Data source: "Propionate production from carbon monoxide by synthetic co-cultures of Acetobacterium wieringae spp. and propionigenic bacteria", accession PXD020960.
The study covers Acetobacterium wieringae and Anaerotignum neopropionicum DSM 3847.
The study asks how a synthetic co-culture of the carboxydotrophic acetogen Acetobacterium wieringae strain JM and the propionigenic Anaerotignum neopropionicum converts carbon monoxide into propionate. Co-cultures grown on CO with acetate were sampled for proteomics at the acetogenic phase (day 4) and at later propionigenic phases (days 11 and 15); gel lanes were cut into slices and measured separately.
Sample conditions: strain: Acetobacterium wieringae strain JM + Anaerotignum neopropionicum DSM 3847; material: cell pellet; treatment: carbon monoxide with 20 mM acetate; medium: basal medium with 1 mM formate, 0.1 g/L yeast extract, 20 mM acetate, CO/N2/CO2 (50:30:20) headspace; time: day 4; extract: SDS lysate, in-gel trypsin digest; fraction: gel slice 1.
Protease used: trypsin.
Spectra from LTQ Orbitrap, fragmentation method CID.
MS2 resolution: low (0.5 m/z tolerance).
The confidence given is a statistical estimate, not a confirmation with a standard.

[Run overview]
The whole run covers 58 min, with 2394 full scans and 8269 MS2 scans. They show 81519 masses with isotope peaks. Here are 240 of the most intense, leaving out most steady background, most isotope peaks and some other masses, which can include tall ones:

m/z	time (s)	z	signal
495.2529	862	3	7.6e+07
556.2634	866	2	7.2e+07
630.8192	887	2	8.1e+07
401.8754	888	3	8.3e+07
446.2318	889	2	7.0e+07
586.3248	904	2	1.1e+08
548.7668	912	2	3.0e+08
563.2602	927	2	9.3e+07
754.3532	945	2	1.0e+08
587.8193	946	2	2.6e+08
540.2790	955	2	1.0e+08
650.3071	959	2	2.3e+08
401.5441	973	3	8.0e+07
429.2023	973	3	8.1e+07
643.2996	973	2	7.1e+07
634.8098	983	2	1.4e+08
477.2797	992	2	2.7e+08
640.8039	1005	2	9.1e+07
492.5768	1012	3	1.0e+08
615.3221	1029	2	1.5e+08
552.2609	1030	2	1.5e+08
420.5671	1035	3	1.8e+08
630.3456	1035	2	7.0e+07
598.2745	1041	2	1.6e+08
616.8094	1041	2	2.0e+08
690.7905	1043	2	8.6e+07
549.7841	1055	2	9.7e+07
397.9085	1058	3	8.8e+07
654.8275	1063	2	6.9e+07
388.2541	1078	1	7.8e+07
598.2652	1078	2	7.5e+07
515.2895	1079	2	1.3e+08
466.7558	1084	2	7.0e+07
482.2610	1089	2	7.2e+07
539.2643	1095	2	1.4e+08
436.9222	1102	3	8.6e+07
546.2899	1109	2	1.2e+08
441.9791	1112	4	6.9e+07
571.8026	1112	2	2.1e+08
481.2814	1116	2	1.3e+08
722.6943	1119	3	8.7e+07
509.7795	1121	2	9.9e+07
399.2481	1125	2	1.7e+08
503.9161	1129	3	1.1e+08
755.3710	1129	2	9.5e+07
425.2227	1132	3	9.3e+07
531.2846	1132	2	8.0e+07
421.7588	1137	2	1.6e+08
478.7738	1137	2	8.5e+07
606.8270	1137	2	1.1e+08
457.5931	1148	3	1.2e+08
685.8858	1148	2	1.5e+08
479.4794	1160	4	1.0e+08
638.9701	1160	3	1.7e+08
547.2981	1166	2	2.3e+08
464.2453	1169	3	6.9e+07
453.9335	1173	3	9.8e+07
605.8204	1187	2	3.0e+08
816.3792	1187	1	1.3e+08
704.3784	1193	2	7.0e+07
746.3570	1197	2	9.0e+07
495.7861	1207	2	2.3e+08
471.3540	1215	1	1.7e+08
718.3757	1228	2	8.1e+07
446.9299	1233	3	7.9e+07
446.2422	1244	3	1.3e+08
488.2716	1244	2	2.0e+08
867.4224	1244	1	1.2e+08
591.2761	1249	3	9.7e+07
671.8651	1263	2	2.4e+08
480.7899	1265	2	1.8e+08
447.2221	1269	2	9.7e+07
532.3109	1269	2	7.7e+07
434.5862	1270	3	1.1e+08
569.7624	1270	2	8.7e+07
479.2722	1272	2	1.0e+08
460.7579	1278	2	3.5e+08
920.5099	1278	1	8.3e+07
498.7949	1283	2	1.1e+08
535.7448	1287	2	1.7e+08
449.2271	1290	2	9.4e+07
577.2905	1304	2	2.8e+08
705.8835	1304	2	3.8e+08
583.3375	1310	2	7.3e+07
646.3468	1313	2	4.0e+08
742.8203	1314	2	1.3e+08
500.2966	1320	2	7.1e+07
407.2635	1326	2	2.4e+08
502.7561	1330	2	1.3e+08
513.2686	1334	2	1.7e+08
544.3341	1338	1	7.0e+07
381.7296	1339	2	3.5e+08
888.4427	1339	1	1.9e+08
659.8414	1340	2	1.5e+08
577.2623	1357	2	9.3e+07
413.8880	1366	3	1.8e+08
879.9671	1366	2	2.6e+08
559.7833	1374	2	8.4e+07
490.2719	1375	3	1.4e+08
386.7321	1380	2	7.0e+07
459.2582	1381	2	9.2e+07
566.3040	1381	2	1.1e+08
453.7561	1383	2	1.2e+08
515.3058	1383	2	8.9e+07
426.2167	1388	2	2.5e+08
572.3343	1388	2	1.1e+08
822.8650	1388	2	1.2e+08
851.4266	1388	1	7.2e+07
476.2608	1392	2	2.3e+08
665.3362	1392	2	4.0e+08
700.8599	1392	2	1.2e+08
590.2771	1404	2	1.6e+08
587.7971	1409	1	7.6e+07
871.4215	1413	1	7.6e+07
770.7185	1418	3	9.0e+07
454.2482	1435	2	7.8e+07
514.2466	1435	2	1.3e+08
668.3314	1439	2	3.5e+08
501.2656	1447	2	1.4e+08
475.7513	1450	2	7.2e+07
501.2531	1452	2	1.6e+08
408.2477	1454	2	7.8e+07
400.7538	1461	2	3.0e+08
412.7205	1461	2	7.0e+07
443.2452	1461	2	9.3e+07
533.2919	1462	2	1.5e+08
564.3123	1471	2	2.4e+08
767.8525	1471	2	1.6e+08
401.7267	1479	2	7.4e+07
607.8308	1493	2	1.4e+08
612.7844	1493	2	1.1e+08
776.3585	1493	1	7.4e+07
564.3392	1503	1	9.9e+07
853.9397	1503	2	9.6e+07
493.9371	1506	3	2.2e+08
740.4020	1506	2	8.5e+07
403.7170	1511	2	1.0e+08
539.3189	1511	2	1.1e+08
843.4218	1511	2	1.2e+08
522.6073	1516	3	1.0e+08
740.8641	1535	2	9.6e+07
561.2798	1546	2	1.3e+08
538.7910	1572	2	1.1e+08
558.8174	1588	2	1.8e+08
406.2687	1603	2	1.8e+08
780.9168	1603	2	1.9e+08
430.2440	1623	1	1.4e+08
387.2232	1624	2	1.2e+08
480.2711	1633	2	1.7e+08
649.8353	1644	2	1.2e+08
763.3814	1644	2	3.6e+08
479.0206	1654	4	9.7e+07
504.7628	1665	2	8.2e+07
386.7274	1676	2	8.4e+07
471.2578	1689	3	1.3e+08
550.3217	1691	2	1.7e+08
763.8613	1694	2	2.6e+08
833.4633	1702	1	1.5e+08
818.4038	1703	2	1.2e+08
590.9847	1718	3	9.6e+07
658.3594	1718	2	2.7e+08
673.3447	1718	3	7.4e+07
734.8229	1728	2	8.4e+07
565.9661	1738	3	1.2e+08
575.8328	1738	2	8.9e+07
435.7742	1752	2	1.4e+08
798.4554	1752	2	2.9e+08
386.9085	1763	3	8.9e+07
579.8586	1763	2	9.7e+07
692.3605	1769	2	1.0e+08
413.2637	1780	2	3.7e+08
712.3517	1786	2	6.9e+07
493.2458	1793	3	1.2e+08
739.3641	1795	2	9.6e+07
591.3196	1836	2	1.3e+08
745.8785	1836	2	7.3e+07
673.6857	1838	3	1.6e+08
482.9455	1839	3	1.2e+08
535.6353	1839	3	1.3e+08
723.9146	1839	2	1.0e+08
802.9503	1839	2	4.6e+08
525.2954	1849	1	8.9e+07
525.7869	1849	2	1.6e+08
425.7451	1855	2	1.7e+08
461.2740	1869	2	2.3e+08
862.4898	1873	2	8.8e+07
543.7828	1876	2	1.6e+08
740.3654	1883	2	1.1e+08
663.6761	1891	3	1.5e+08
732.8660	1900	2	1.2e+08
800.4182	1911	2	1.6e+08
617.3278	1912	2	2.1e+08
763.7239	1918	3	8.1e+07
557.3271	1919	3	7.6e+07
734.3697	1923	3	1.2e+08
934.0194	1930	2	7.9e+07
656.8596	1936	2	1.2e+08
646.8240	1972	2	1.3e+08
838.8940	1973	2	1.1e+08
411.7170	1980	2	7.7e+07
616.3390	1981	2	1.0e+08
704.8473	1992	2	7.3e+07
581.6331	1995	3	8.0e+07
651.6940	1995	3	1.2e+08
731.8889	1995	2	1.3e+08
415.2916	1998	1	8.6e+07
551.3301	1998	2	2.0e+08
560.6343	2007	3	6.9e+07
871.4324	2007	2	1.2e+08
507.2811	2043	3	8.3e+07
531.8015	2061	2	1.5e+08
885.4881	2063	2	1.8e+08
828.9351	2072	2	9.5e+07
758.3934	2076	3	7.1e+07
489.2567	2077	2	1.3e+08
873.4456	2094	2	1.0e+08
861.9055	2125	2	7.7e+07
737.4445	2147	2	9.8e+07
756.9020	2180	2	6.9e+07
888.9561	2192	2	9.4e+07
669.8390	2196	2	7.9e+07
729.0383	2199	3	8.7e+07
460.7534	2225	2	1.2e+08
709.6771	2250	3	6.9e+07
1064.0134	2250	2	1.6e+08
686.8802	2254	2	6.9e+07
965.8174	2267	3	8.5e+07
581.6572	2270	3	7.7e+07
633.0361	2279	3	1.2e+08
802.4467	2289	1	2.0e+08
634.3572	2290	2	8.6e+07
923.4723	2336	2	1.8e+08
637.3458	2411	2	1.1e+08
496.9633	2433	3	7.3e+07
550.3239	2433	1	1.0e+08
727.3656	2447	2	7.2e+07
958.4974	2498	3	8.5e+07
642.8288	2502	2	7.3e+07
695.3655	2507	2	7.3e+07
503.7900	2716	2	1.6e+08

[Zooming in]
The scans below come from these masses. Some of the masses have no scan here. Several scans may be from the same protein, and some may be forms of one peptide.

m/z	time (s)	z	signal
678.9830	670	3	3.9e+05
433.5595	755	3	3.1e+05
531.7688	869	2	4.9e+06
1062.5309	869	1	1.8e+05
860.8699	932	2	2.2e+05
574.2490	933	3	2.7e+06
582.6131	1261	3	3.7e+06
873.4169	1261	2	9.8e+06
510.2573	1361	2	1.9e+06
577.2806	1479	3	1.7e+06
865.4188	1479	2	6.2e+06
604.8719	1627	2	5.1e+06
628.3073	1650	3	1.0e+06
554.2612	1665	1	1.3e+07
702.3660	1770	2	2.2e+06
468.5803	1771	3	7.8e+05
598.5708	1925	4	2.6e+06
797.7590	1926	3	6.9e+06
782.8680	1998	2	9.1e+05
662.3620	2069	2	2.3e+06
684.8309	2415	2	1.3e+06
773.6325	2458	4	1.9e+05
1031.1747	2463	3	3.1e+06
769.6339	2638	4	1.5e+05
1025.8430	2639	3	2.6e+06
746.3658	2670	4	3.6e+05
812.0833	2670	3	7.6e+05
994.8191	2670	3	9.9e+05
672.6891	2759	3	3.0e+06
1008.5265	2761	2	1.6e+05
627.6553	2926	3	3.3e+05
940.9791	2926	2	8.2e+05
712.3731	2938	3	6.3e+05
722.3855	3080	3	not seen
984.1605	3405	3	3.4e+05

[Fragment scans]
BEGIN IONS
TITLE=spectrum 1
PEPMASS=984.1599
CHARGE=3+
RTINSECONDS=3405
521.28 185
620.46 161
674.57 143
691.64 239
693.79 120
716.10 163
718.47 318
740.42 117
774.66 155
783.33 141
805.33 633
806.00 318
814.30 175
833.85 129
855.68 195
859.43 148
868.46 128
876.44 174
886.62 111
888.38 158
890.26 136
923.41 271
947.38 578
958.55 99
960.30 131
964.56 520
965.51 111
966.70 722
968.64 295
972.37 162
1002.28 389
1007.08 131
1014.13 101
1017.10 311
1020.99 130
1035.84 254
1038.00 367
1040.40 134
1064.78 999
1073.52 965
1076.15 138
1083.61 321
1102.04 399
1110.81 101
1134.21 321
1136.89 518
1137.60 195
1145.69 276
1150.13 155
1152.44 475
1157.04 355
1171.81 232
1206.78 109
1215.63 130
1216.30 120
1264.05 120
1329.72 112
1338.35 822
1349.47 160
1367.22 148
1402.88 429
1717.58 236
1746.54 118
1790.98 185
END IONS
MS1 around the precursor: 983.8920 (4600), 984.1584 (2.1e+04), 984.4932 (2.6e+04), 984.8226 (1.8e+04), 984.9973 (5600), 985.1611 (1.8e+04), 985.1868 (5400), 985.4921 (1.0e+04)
Proposed peptide: AALNEITSTLSNTMTEINVAAGQVDMGAK 0.90
Annotation: y5 521.28, y6 620.46, y8 805.33, y9-NH3 or y17-H2O++ 859.43, y17++ 868.46, y9 876.44, y10 947.38, b19++ 1002.28, b20++ 1038.00, b21-H2O++ 1064.78, b21++ 1073.52, y21++ 1076.15, b11-H2O 1083.61, b22++ 1102.04, y22-H2O++ 1110.81, b23-H2O++ 1157.04, b24-H2O++ 1206.78, b12 or b24++ 1215.63, b26-H2O++ 1329.72, b27++ 1367.22, b28++ or y14 1402.88, b17 1790.98

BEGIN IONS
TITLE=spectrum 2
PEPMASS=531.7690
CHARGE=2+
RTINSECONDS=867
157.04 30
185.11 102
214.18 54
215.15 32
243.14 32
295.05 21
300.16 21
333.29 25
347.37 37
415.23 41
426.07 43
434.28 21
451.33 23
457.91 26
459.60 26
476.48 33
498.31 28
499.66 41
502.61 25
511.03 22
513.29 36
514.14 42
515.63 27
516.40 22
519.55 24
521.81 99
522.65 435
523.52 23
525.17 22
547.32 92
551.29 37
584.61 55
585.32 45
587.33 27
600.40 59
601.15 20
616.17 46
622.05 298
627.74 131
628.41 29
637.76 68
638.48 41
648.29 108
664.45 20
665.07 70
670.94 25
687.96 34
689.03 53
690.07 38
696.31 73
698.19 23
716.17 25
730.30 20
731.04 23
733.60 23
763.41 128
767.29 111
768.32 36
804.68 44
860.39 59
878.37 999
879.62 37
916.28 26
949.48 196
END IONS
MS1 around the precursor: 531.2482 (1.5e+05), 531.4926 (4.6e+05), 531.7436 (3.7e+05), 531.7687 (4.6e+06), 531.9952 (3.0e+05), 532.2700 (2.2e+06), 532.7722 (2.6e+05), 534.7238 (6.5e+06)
Proposed peptide: IADDTAESLK 0.99
Annotation: b2 185.11, y2-NH3 243.14, b3 300.16, y3 347.37, b4 415.23, b5-H2O 498.31, p-H2O++ 522.65, y5 547.32, b6 587.33, y6 648.29, y7 763.41, y8-H2O 860.39, y8 878.37, y9 949.48

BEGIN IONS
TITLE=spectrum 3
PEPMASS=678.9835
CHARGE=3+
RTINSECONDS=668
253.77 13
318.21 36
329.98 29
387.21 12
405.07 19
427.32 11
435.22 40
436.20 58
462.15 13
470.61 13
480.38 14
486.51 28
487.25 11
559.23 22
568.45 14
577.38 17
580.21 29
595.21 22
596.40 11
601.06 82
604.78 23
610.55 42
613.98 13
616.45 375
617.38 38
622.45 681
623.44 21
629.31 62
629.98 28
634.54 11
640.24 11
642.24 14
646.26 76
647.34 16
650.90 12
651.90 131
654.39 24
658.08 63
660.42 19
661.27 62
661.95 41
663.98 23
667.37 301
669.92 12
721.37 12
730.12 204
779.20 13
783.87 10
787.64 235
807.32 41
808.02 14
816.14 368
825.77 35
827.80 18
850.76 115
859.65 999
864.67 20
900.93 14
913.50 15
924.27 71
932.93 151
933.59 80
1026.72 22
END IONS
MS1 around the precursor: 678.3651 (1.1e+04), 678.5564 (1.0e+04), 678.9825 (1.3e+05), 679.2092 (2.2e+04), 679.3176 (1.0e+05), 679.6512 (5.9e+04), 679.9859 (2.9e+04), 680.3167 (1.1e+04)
Proposed peptide: GLM[Oxidation]SGDSNGNM[Oxidation]NPNKPITR 0.99
Annotation: b3 318.21, b6-H2O 559.23, y10++ 601.06, y17-H2O+++ 616.45, y17+++ 622.45, y11++ 629.31, b7-H2O 646.26, b7-H2O 13C 647.34, y13++ 730.12, y14++ 787.64, y15++ 816.14, y16-H2O++ or y16-NH3++ 850.76, y16++ 859.65, y17++ 932.93

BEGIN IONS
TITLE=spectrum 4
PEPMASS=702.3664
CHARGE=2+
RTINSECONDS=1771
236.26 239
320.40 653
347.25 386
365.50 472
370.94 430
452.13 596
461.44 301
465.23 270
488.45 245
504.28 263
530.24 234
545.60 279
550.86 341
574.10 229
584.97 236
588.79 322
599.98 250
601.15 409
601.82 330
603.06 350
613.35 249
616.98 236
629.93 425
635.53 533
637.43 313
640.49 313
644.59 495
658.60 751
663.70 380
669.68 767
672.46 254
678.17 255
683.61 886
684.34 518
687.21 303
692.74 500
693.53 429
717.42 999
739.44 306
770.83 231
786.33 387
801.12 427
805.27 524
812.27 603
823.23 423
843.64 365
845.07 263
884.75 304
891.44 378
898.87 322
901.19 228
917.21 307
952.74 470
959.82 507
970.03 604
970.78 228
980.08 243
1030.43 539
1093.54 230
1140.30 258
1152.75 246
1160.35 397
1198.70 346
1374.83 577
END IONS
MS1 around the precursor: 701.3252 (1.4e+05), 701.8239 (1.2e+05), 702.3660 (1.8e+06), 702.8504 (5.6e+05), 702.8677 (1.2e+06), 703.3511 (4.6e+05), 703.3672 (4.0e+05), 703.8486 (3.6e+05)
Proposed peptide: ISDEEITEIVQK 0.98
Annotation: b5 574.10, b6 687.21, y6 717.42, y8 959.82, b9 1030.43

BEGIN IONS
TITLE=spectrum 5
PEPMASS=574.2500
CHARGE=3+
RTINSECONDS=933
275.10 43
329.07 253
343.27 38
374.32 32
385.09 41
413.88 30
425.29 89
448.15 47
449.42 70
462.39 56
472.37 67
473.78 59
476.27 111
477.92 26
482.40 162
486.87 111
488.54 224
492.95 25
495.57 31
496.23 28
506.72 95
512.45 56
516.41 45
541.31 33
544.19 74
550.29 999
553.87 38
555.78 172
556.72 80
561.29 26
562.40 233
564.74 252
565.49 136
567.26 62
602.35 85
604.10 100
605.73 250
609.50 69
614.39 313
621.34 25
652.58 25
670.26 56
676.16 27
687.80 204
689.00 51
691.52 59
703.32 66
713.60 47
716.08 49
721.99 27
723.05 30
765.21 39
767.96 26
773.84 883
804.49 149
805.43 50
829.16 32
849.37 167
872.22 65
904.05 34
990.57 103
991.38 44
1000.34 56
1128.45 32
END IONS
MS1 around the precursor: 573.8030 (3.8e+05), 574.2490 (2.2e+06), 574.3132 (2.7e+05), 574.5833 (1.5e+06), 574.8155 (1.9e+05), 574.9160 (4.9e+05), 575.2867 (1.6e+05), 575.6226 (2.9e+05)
Proposed peptide: EGC[Carbamidomethyl]FQSDAHGGIESAR 0.99
Annotation: b3-H2O 329.07, y8++ 413.88, b8++ 448.15, y9++ 449.42, y4 462.39, b4-H2O 476.27, y10++ 506.72, y11++ 550.29, b11-H2O++ 564.74, b5-H2O 604.10, y12++ 614.39, y13++ 687.80, y14++ 767.96, b15++ 773.84, b11-H2O 1128.45

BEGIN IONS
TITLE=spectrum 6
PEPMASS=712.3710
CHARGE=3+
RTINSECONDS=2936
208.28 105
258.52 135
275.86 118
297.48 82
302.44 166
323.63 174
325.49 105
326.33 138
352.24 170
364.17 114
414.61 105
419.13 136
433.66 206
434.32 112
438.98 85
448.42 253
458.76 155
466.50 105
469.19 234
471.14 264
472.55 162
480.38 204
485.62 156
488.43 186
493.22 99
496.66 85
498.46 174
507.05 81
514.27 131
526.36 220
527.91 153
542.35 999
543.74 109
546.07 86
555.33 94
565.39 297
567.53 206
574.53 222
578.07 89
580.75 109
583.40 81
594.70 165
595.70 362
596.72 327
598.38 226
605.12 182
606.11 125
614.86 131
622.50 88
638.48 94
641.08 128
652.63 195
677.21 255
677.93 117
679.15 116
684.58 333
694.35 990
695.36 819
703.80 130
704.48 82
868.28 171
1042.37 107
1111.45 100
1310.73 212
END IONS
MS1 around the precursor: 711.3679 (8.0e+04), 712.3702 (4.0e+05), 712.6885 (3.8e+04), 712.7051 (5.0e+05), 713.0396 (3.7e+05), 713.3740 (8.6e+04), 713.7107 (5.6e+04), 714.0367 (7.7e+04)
Proposed peptide: unassigned

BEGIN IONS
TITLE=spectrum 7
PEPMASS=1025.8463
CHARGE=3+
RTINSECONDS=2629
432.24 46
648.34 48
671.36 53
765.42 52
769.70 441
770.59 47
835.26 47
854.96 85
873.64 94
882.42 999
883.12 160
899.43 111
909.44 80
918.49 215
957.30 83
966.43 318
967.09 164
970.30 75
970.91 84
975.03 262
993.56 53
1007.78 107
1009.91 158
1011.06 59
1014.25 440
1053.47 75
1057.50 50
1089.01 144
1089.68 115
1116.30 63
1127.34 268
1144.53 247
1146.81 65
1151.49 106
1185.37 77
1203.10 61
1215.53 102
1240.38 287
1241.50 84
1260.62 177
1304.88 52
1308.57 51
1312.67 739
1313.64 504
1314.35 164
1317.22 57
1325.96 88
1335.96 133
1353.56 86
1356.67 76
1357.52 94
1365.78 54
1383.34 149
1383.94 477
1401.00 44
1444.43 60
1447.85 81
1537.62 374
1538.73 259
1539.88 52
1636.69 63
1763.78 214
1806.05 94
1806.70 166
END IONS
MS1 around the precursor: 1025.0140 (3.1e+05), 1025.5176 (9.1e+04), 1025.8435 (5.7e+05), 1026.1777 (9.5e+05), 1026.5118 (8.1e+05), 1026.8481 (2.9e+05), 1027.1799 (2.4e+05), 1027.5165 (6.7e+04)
Proposed peptide: STSSSPVKPVSSPAPEPSIILDDLDMDKY 0.99
Annotation: y5 671.36, b16++ 769.70, y15++ 882.42, y7 899.43, y17-H2O++ or y27-H2O+++ 957.30, y17++ 966.43, b10 970.30, b20++ 975.03, y18++ 1009.91, y8 1014.25, y19++ 1053.47, b11 1057.50, b22++ 1089.01, y9 1127.34, b12 1144.53, b23++ 1146.81, y21++ 1151.49, b24++ 1203.10, y22++ 1215.53, y10 1240.38, b25++ 1260.62, b14 1312.67, b26-H2O++ 1317.22, b26++ 1325.96, y11 1353.56, y25++ 1357.52, b27++ 1383.94, y26++ 1401.00, y27++ 1444.43, b28++ 1447.85, y13 1537.62, y15 1763.78

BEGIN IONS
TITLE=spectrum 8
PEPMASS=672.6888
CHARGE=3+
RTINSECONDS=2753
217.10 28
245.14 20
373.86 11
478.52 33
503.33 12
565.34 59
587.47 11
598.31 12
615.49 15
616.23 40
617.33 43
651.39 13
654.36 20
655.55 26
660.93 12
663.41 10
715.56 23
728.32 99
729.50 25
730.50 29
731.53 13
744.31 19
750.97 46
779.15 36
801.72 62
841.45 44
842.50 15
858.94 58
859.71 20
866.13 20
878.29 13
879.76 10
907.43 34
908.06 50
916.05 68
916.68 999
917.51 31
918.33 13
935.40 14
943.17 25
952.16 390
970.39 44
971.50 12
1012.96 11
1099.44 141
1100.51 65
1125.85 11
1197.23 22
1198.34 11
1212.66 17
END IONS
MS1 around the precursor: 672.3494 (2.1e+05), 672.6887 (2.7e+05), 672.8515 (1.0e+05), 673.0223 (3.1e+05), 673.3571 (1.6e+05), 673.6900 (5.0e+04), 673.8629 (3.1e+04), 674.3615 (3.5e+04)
Proposed peptide: IADDTAESLKEILNQIDK 0.99
Annotation: y5 617.33, y12++ 715.56, y6 730.50, y6 13C 731.53, y13++ 750.97, y14++ 801.72, y15++ 858.94, y16-H2O++ 907.43, y16++ 916.68, y17-H2O++ 943.17, y17++ 952.16

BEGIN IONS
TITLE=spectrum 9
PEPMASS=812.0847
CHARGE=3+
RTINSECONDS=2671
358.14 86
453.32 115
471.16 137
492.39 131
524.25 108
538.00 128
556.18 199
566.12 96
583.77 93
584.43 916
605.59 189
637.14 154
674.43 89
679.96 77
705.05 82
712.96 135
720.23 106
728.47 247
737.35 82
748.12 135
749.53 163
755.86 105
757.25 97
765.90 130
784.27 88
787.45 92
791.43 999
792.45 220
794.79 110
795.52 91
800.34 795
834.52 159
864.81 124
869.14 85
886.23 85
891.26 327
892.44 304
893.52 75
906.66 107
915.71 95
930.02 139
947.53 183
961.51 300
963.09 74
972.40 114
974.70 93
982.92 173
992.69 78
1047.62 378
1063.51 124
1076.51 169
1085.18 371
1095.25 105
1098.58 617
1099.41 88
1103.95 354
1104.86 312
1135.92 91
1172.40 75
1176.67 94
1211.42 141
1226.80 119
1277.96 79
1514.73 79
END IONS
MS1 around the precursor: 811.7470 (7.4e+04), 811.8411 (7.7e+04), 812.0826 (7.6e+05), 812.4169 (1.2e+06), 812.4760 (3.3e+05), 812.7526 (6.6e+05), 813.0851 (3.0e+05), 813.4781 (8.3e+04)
Proposed peptide: QVIEALLDKYANDGIGEIEDTK 0.99
Annotation: y4 492.39, b5-NH3 524.25, y5 605.59, b12++ 679.96, y13++ 712.96, b13-H2O++ 728.47, b13++ 737.35, b7-H2O 749.53, b14++ 765.90, y7 791.43, y7 13C 792.45, y15++ 834.52, y16++ 891.26, b17-H2O++ 906.66, b17++ 915.71, y17++ 947.53, y9 961.51, b18-H2O++ 963.09, b18++ 972.40, y18++ 982.92, b9-H2O 992.69, y19++ 1047.62, y10 1076.51, b20-H2O++ 1085.18, y20-H2O++ 1095.25, y20++ 1103.95, y11-H2O 1172.40

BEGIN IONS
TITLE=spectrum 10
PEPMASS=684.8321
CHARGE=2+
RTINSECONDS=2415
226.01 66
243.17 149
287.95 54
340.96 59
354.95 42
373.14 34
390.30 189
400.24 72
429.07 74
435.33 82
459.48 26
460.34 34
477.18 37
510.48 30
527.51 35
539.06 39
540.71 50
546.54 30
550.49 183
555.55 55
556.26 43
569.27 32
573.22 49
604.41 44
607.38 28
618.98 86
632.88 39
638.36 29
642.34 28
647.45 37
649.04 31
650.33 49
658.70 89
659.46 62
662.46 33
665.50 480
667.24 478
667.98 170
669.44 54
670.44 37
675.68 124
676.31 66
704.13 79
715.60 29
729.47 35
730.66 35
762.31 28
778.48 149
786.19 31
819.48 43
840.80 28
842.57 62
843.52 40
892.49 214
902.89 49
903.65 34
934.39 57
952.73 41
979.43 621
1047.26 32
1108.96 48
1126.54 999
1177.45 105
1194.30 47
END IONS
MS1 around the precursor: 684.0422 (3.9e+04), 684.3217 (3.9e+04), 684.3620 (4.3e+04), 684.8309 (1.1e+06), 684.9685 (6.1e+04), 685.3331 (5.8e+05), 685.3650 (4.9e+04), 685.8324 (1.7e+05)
Proposed peptide: NQFSNLDDFLR 0.99
Annotation: b2-NH3 226.01, b2 243.17, b3-NH3 373.14, b3 390.30, y3 435.33, b4-NH3 460.34, b4 477.18, y4 550.49, b5-H2O 573.22, y10-H2O++ 618.98, y5-H2O 647.45, y5 665.50, p-H2O++ 675.68, y6 778.48, b7 819.48, y7 892.49, b8 934.39, y8 979.43, y9 1126.54, b10-NH3 1177.45

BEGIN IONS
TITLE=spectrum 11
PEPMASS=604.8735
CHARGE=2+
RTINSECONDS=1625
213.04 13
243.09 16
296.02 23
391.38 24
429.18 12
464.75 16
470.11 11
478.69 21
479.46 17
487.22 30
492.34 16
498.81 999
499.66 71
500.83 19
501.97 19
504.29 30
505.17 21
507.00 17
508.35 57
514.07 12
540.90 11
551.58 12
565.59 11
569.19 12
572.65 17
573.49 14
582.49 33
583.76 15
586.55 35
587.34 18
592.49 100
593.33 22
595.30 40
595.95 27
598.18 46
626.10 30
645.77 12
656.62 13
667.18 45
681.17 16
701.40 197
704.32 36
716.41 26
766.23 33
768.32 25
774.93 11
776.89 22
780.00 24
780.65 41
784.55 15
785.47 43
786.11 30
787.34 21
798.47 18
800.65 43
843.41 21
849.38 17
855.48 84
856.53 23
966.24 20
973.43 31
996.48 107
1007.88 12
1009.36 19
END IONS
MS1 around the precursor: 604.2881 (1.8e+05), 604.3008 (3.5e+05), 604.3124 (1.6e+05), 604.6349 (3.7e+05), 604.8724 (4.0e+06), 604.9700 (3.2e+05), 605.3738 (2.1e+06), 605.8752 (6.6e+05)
Proposed peptide: VIPVVPSTGLAR 0.85; another sequence or form 0.15
Annotation: b4-H2O 391.38, y10++ 498.81, b5 508.35, p-H2O++ 595.95, y7 701.40, y8 800.65, y10 996.48

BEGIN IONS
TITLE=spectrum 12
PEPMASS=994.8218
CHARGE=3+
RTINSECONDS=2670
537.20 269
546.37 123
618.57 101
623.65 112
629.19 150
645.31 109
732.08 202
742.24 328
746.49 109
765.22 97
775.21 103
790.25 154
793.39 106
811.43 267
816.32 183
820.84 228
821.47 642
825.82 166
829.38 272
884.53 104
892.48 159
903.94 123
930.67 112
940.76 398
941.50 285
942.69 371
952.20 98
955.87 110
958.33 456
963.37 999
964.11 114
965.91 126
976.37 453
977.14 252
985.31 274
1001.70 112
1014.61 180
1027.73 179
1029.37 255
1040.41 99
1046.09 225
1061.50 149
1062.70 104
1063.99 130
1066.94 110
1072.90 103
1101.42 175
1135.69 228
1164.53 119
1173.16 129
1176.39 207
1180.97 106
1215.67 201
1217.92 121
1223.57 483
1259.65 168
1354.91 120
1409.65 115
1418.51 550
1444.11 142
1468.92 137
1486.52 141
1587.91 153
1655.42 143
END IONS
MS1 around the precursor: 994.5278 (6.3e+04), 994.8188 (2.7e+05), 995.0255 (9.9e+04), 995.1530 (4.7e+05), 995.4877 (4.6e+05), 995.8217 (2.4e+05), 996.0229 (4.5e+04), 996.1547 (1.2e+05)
Proposed peptide: AALNEITSTLSNTM[Oxidation]TEINVAAGQVDM[Oxidation]GAK 0.90
Annotation: y5 537.20, y13++ 645.31, y8 821.47, y17++ 884.53, y9 892.48, b17++ 903.94, y18++ 941.50, y10 963.37, y19++ 985.31, b19-H2O++ 1001.70, b10 1014.61, b20++ 1046.09, y22++ 1135.69, y12 1176.39, b12 1215.67, b24++ 1223.57, b28-H2O++ 1409.65, b28++ or y14 1418.51

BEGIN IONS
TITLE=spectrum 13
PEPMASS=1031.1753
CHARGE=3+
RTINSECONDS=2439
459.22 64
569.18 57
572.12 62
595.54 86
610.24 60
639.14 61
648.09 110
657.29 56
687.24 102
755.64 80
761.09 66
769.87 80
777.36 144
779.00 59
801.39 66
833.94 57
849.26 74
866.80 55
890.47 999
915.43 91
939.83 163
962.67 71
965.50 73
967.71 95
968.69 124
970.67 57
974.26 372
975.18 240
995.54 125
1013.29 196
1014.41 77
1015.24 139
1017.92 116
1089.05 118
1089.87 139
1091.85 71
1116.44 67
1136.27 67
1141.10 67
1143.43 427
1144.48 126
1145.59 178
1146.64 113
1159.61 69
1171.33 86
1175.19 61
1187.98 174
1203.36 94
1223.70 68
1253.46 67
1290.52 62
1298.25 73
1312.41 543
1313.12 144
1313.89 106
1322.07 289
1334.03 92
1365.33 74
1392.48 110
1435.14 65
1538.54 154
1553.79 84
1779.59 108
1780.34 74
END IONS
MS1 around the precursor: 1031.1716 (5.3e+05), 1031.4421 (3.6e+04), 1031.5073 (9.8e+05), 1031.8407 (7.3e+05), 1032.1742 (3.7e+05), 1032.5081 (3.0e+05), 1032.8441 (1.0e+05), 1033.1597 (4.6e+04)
Relative to scan 7, this peptide measures about 15.99 Da heavier. Recurring here: that scan's b14, b16++, b22++ and b24++. Shifted by that mass, divided by the ion's charge: scan 7's b26++ to 1334.03, y5 to 687.24, y7 to 915.43, y9 to 1143.43, y13 to 1553.79.
Proposed peptide: STSSSPVKPVSSPAPEPSIILDDLDM[Oxidation]DKY 0.99
Annotation: y4 572.12, b14-H2O++ or b14-NH3++ 648.09, y5 687.24, b16++ 769.87, y13++ 777.36, y23+++ 849.26, y15++ 890.47, y7 915.43, y17-H2O++ 965.50, y27+++ 968.69, y17++ 974.26, y8-NH3 1013.29, y8-NH3 13C 1014.41, y18++ 1017.92, b22++ 1089.05, a12 1116.44, y9 1143.43, y21++ 1159.61, b24++ 1203.36, y22++ 1223.70, b14 1312.41, y24-NH3++ or y24-H2O++ 1313.12, y24++ 1322.07, b26++ 1334.03, y25++ 1365.33, b16 1538.54, y13 1553.79, y15 1779.59

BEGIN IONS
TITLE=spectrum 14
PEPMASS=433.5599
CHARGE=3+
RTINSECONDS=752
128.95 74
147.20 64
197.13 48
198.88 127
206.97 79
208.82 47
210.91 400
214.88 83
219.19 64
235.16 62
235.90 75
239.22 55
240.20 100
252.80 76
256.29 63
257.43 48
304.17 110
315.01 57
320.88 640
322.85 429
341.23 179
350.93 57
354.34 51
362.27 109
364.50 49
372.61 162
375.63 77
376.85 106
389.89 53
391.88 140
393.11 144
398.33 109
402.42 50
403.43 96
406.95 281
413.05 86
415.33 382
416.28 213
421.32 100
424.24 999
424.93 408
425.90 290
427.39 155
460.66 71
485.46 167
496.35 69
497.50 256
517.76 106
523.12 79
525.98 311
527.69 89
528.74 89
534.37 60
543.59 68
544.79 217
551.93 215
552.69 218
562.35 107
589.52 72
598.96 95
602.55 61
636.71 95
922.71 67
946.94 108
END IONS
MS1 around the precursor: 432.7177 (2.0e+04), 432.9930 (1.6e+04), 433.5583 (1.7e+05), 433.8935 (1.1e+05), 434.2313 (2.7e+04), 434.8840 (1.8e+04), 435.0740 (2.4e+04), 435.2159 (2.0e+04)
Proposed peptide: unknown

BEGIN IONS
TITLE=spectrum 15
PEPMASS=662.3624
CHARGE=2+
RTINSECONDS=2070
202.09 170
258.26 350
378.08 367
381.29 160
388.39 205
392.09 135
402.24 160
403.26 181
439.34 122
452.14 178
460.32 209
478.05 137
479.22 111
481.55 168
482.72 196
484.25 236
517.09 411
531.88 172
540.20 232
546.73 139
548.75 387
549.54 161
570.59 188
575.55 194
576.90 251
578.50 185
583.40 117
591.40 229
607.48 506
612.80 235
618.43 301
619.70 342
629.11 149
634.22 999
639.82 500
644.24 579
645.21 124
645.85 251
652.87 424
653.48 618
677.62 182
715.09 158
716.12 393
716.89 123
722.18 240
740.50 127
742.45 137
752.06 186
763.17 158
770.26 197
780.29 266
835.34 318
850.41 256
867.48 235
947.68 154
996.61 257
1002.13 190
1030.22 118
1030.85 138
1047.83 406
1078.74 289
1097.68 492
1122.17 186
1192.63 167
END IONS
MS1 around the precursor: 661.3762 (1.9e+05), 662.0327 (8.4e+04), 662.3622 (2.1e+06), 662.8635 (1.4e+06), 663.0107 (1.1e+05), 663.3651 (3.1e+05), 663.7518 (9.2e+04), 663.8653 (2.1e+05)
Proposed peptide: LITESLIDYTR 0.75; another sequence or form 0.25
Annotation: y3 or b4-H2O 439.34, p-H2O++ 653.48, y6 780.29, y7 867.48, y8 996.61, y9 1097.68, y10-H2O 1192.63

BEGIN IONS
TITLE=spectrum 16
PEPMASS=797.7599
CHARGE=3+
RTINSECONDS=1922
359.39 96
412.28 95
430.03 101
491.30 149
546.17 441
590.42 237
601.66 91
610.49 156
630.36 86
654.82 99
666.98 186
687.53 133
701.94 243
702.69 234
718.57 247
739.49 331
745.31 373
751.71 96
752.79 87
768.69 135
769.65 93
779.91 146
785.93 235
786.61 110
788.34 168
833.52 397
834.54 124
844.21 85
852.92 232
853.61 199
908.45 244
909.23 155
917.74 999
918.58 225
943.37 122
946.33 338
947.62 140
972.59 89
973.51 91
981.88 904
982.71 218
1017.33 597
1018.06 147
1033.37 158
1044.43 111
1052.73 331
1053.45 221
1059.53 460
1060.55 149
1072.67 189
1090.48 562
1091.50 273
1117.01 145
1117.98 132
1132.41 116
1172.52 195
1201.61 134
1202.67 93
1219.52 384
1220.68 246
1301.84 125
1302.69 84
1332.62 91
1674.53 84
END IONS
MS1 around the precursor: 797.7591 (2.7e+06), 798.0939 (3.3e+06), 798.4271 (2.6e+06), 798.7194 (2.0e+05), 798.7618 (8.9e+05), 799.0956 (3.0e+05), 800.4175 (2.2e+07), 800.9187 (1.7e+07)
Proposed peptide: SAEAAKETTGLIEGSIDKVSVGTK 0.99
Annotation: b5 430.03, y5 491.30, y11++ 546.17, y6 590.42, y12++ 610.49, y19+++ 654.82, y13++ 666.98, y7 718.57, y22+++ 745.31, y15++ 751.71, b16++ 779.91, b8 788.34, y8 833.52, y8 13C 834.54, y17++ 852.92, y18++ 917.74, b10 or y9 946.33, y19-H2O++ 972.59, y19++ 981.88, y20++ 1017.33, y10 1033.37, y21++ 1052.73, b11 1059.53, b11 13C 1060.55, b22++ 1072.67, y11 1090.48, y11 13C 1091.50, y22++ 1117.01, b12 1172.52, y12 1219.52, y12 13C 1220.68, y13 1332.62

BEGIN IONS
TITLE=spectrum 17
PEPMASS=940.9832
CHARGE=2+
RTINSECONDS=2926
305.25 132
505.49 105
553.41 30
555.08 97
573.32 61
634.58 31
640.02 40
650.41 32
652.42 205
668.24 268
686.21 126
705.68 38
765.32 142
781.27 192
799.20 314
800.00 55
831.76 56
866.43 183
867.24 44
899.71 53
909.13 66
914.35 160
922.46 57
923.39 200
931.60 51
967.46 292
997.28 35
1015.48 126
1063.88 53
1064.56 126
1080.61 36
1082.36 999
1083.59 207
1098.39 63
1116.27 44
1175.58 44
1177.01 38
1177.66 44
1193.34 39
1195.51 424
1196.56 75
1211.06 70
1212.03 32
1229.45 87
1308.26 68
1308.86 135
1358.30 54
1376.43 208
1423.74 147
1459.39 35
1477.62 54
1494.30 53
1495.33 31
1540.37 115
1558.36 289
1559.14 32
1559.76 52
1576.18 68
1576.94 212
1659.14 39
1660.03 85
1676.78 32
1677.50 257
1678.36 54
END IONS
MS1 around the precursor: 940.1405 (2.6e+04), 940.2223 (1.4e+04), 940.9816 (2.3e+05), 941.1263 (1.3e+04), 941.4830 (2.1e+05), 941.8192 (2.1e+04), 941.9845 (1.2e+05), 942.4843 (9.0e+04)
Proposed peptide: SLADADLIDTTLM[Oxidation]TVTGK 0.99
Annotation: y3 305.25, y5 505.49, b6-H2O 555.08, b6 573.32, y6 652.42, b7-H2O 668.24, b7 686.21, y7 765.32, b8-H2O 781.27, b8 799.20, y8 866.43, y8 13C 867.24, b9 914.35, y9 967.46, b10-H2O 997.28, b10 1015.48, y10-H2O 1064.56, y10 1082.36, b11-H2O 1098.39, y11-H2O 1177.66, y11 1195.51, y11 13C 1196.56, b12 1229.45, y12 1308.86, b13 1376.43, y13 1423.74, b15 1576.94

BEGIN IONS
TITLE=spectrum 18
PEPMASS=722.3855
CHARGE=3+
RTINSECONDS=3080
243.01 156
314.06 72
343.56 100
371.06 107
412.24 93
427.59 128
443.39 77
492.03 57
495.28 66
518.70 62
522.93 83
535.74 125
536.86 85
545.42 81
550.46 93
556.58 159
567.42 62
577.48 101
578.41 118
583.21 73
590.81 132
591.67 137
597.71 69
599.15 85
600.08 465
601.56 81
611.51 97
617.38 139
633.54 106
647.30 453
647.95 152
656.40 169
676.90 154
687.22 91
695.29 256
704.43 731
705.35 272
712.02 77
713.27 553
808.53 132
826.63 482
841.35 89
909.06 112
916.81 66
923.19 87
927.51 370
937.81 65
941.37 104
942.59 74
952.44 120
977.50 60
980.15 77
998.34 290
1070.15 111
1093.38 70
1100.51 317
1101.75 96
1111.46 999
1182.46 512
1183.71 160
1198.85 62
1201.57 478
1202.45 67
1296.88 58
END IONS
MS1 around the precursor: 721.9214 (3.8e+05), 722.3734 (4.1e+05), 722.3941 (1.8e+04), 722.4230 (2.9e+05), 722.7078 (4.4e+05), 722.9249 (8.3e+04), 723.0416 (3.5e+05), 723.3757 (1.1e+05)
Proposed peptide: no reliable match

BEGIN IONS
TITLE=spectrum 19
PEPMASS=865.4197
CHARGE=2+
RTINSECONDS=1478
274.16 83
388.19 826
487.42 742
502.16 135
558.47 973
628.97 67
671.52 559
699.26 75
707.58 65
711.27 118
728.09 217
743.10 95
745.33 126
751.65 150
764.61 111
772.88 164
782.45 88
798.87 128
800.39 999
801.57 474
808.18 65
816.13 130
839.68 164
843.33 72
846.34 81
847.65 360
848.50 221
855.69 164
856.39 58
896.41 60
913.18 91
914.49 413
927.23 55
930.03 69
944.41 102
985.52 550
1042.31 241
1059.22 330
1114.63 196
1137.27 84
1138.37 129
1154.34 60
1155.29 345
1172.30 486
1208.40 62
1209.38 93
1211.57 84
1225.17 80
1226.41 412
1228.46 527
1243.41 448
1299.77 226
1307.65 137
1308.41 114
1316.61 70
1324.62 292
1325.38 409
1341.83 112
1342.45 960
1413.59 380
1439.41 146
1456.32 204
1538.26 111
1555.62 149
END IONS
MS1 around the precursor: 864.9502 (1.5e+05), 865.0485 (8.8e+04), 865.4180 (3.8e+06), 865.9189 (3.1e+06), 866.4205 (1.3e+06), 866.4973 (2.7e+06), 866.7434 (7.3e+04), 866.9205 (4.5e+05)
Proposed peptide: NAMNANEANELAVNVR 0.99
Annotation: y2 274.16, y3 388.19, y4 487.42, b5 502.16, y5 558.47, y6 671.52, y13++ 707.58, b7-NH3 728.09, b7 745.33, y14++ 772.88, y7-H2O 782.45, y7 800.39, y7 13C 801.57, y15++ 808.18, b8 816.13, p-H2O++ 856.39, y8-H2O 896.41, b9-NH3 913.18, y8 914.49, y9 985.52, b10-NH3 1042.31, b10 1059.22, y10 1114.63, b11-H2O 1154.34, b11 1172.30, y11-NH3 1211.57, b12-NH3 1226.41, y11 1228.46, b12 1243.41, y12 1299.77, b13-H2O 1324.62, b13 1342.45, y13 1413.59, b15 1555.62

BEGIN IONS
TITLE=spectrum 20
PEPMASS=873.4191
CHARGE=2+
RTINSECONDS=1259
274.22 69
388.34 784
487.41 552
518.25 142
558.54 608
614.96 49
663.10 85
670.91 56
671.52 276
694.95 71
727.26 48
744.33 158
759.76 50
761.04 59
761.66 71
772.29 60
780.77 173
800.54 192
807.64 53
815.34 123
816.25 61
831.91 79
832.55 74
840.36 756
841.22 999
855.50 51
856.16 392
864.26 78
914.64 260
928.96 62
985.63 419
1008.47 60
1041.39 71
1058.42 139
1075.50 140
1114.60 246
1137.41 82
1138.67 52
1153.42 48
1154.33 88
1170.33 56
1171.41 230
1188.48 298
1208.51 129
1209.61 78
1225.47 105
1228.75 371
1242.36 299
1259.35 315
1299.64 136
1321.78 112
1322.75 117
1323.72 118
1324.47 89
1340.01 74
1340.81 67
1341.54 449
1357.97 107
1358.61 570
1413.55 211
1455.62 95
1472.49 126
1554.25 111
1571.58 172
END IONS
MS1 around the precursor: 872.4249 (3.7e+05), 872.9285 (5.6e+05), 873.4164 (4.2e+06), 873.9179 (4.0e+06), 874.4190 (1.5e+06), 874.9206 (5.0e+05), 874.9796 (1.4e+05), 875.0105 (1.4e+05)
Against scan 19, this peptide measures about 16.00 Da heavier. The peaks in common include that scan's y6, y7, y8, y9, y10, y11, y12 and y13. Moved by the same mass: that scan's b5 to 518.25, b8 to 832.55, b10 to 1075.50, b11 to 1188.48, b12 to 1259.35.
Proposed peptide: NAM[Oxidation]NANEANELAVNVR 0.99
Annotation: y2 274.22, y3 388.34, y4 487.41, b5 518.25, y5 558.54, y11++ 614.96, y6 671.52, b7-NH3 744.33, y7 800.54, y15-H2O++ 807.64, b8-NH3 815.34, b8-NH3 13C 816.25, b8 832.55, y8 914.64, y9 985.63, b10-NH3 1058.42, b10 1075.50, y10 1114.60, b11-NH3 1171.41, b11 1188.48, y11 1228.75, b12 1259.35, y12 1299.64, b13 1358.61, y13 1413.55, b14-NH3 1455.62, b14 1472.49, b15 1571.58

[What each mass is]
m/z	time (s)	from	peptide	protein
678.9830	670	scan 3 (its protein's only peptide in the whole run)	GLM[Oxidation]SGDSNGNM[Oxidation]NPNKPITR	Endoglucanase (A0A136WC24) (rests on one peptide)
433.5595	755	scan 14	not assigned	-
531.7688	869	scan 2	IADDTAESLK	HAMP domain-containing protein (A0A5D0WLL8)
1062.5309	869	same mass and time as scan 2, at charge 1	IADDTAESLK	HAMP domain-containing protein (A0A5D0WLL8)
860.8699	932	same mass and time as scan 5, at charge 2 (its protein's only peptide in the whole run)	EGC[Carbamidomethyl]FQSDAHGGIESAR	histidine kinase (A0A5D0WP06) (rests on one peptide)
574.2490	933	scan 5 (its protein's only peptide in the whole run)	EGC[Carbamidomethyl]FQSDAHGGIESAR	histidine kinase (A0A5D0WP06) (rests on one peptide)
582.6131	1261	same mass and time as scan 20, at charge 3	NAM[Oxidation]NANEANELAVNVR	HAMP domain-containing protein (A0A5D0WLL8)
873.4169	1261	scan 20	NAM[Oxidation]NANEANELAVNVR	HAMP domain-containing protein (A0A5D0WLL8)
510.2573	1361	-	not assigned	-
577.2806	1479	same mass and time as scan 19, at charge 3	NAMNANEANELAVNVR	HAMP domain-containing protein (A0A5D0WLL8)
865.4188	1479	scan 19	NAMNANEANELAVNVR	HAMP domain-containing protein (A0A5D0WLL8)
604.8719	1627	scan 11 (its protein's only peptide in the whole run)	VIPVVPSTGLAR	fabK (rests on one peptide)
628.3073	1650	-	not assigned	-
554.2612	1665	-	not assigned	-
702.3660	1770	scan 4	ISDEEITEIVQK	metK
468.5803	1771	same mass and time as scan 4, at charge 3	ISDEEITEIVQK	metK
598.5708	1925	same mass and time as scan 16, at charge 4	SAEAAKETTGLIEGSIDKVSVGTK	HAMP domain-containing protein (A0A5D0WLL8)
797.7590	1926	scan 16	SAEAAKETTGLIEGSIDKVSVGTK	HAMP domain-containing protein (A0A5D0WLL8)
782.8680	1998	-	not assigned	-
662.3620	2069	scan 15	LITESLIDYTR (uncertain)	DEAD/DEAH box helicase (A0A5D0WI31), if the peptide is right
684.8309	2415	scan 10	NQFSNLDDFLR	DEAD/DEAH box helicase (A0A5D0WI31)
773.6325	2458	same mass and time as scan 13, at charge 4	STSSSPVKPVSSPAPEPSIILDDLDM[Oxidation]DKY	HAMP domain-containing protein (A0A5D0WLL8)
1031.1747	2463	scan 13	STSSSPVKPVSSPAPEPSIILDDLDM[Oxidation]DKY	HAMP domain-containing protein (A0A5D0WLL8)
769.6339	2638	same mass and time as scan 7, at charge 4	STSSSPVKPVSSPAPEPSIILDDLDMDKY	HAMP domain-containing protein (A0A5D0WLL8)
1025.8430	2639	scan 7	STSSSPVKPVSSPAPEPSIILDDLDMDKY	HAMP domain-containing protein (A0A5D0WLL8)
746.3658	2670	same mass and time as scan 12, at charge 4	AALNEITSTLSNTM[Oxidation]TEINVAAGQVDM[Oxidation]GAK	HAMP domain-containing protein (A0A5D0WLL8)
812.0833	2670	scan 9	QVIEALLDKYANDGIGEIEDTK	DEAD/DEAH box helicase (A0A5D0WI31)
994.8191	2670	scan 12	AALNEITSTLSNTM[Oxidation]TEINVAAGQVDM[Oxidation]GAK	HAMP domain-containing protein (A0A5D0WLL8)
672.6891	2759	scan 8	IADDTAESLKEILNQIDK	HAMP domain-containing protein (A0A5D0WLL8)
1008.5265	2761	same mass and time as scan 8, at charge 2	IADDTAESLKEILNQIDK	HAMP domain-containing protein (A0A5D0WLL8)
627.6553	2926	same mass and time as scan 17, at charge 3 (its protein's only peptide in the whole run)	SLADADLIDTTLM[Oxidation]TVTGK	ilvD (rests on one peptide)
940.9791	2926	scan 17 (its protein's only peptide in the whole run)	SLADADLIDTTLM[Oxidation]TVTGK	ilvD (rests on one peptide)
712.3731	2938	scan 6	not assigned	-
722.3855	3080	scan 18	not assigned	-
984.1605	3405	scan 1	AALNEITSTLSNTMTEINVAAGQVDMGAK	HAMP domain-containing protein (A0A5D0WLL8)

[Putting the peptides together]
- Scans 1, 2, 7, 8, 12, 13, 16, 19 and 20: 6 peptides of HAMP domain-containing protein (FXB42_10060, A0A5D0WLL8). These scans cover residues 652-680, 717-732, 808-849 and 927-955 of its 955 residues.
- Scans 9 and 10: 2 peptides of DEAD/DEAH box helicase (FXB42_14815, A0A5D0WI31). These scans cover residues 644-654 and 728-749 of its 789 residues. Scan 15 may belong here too.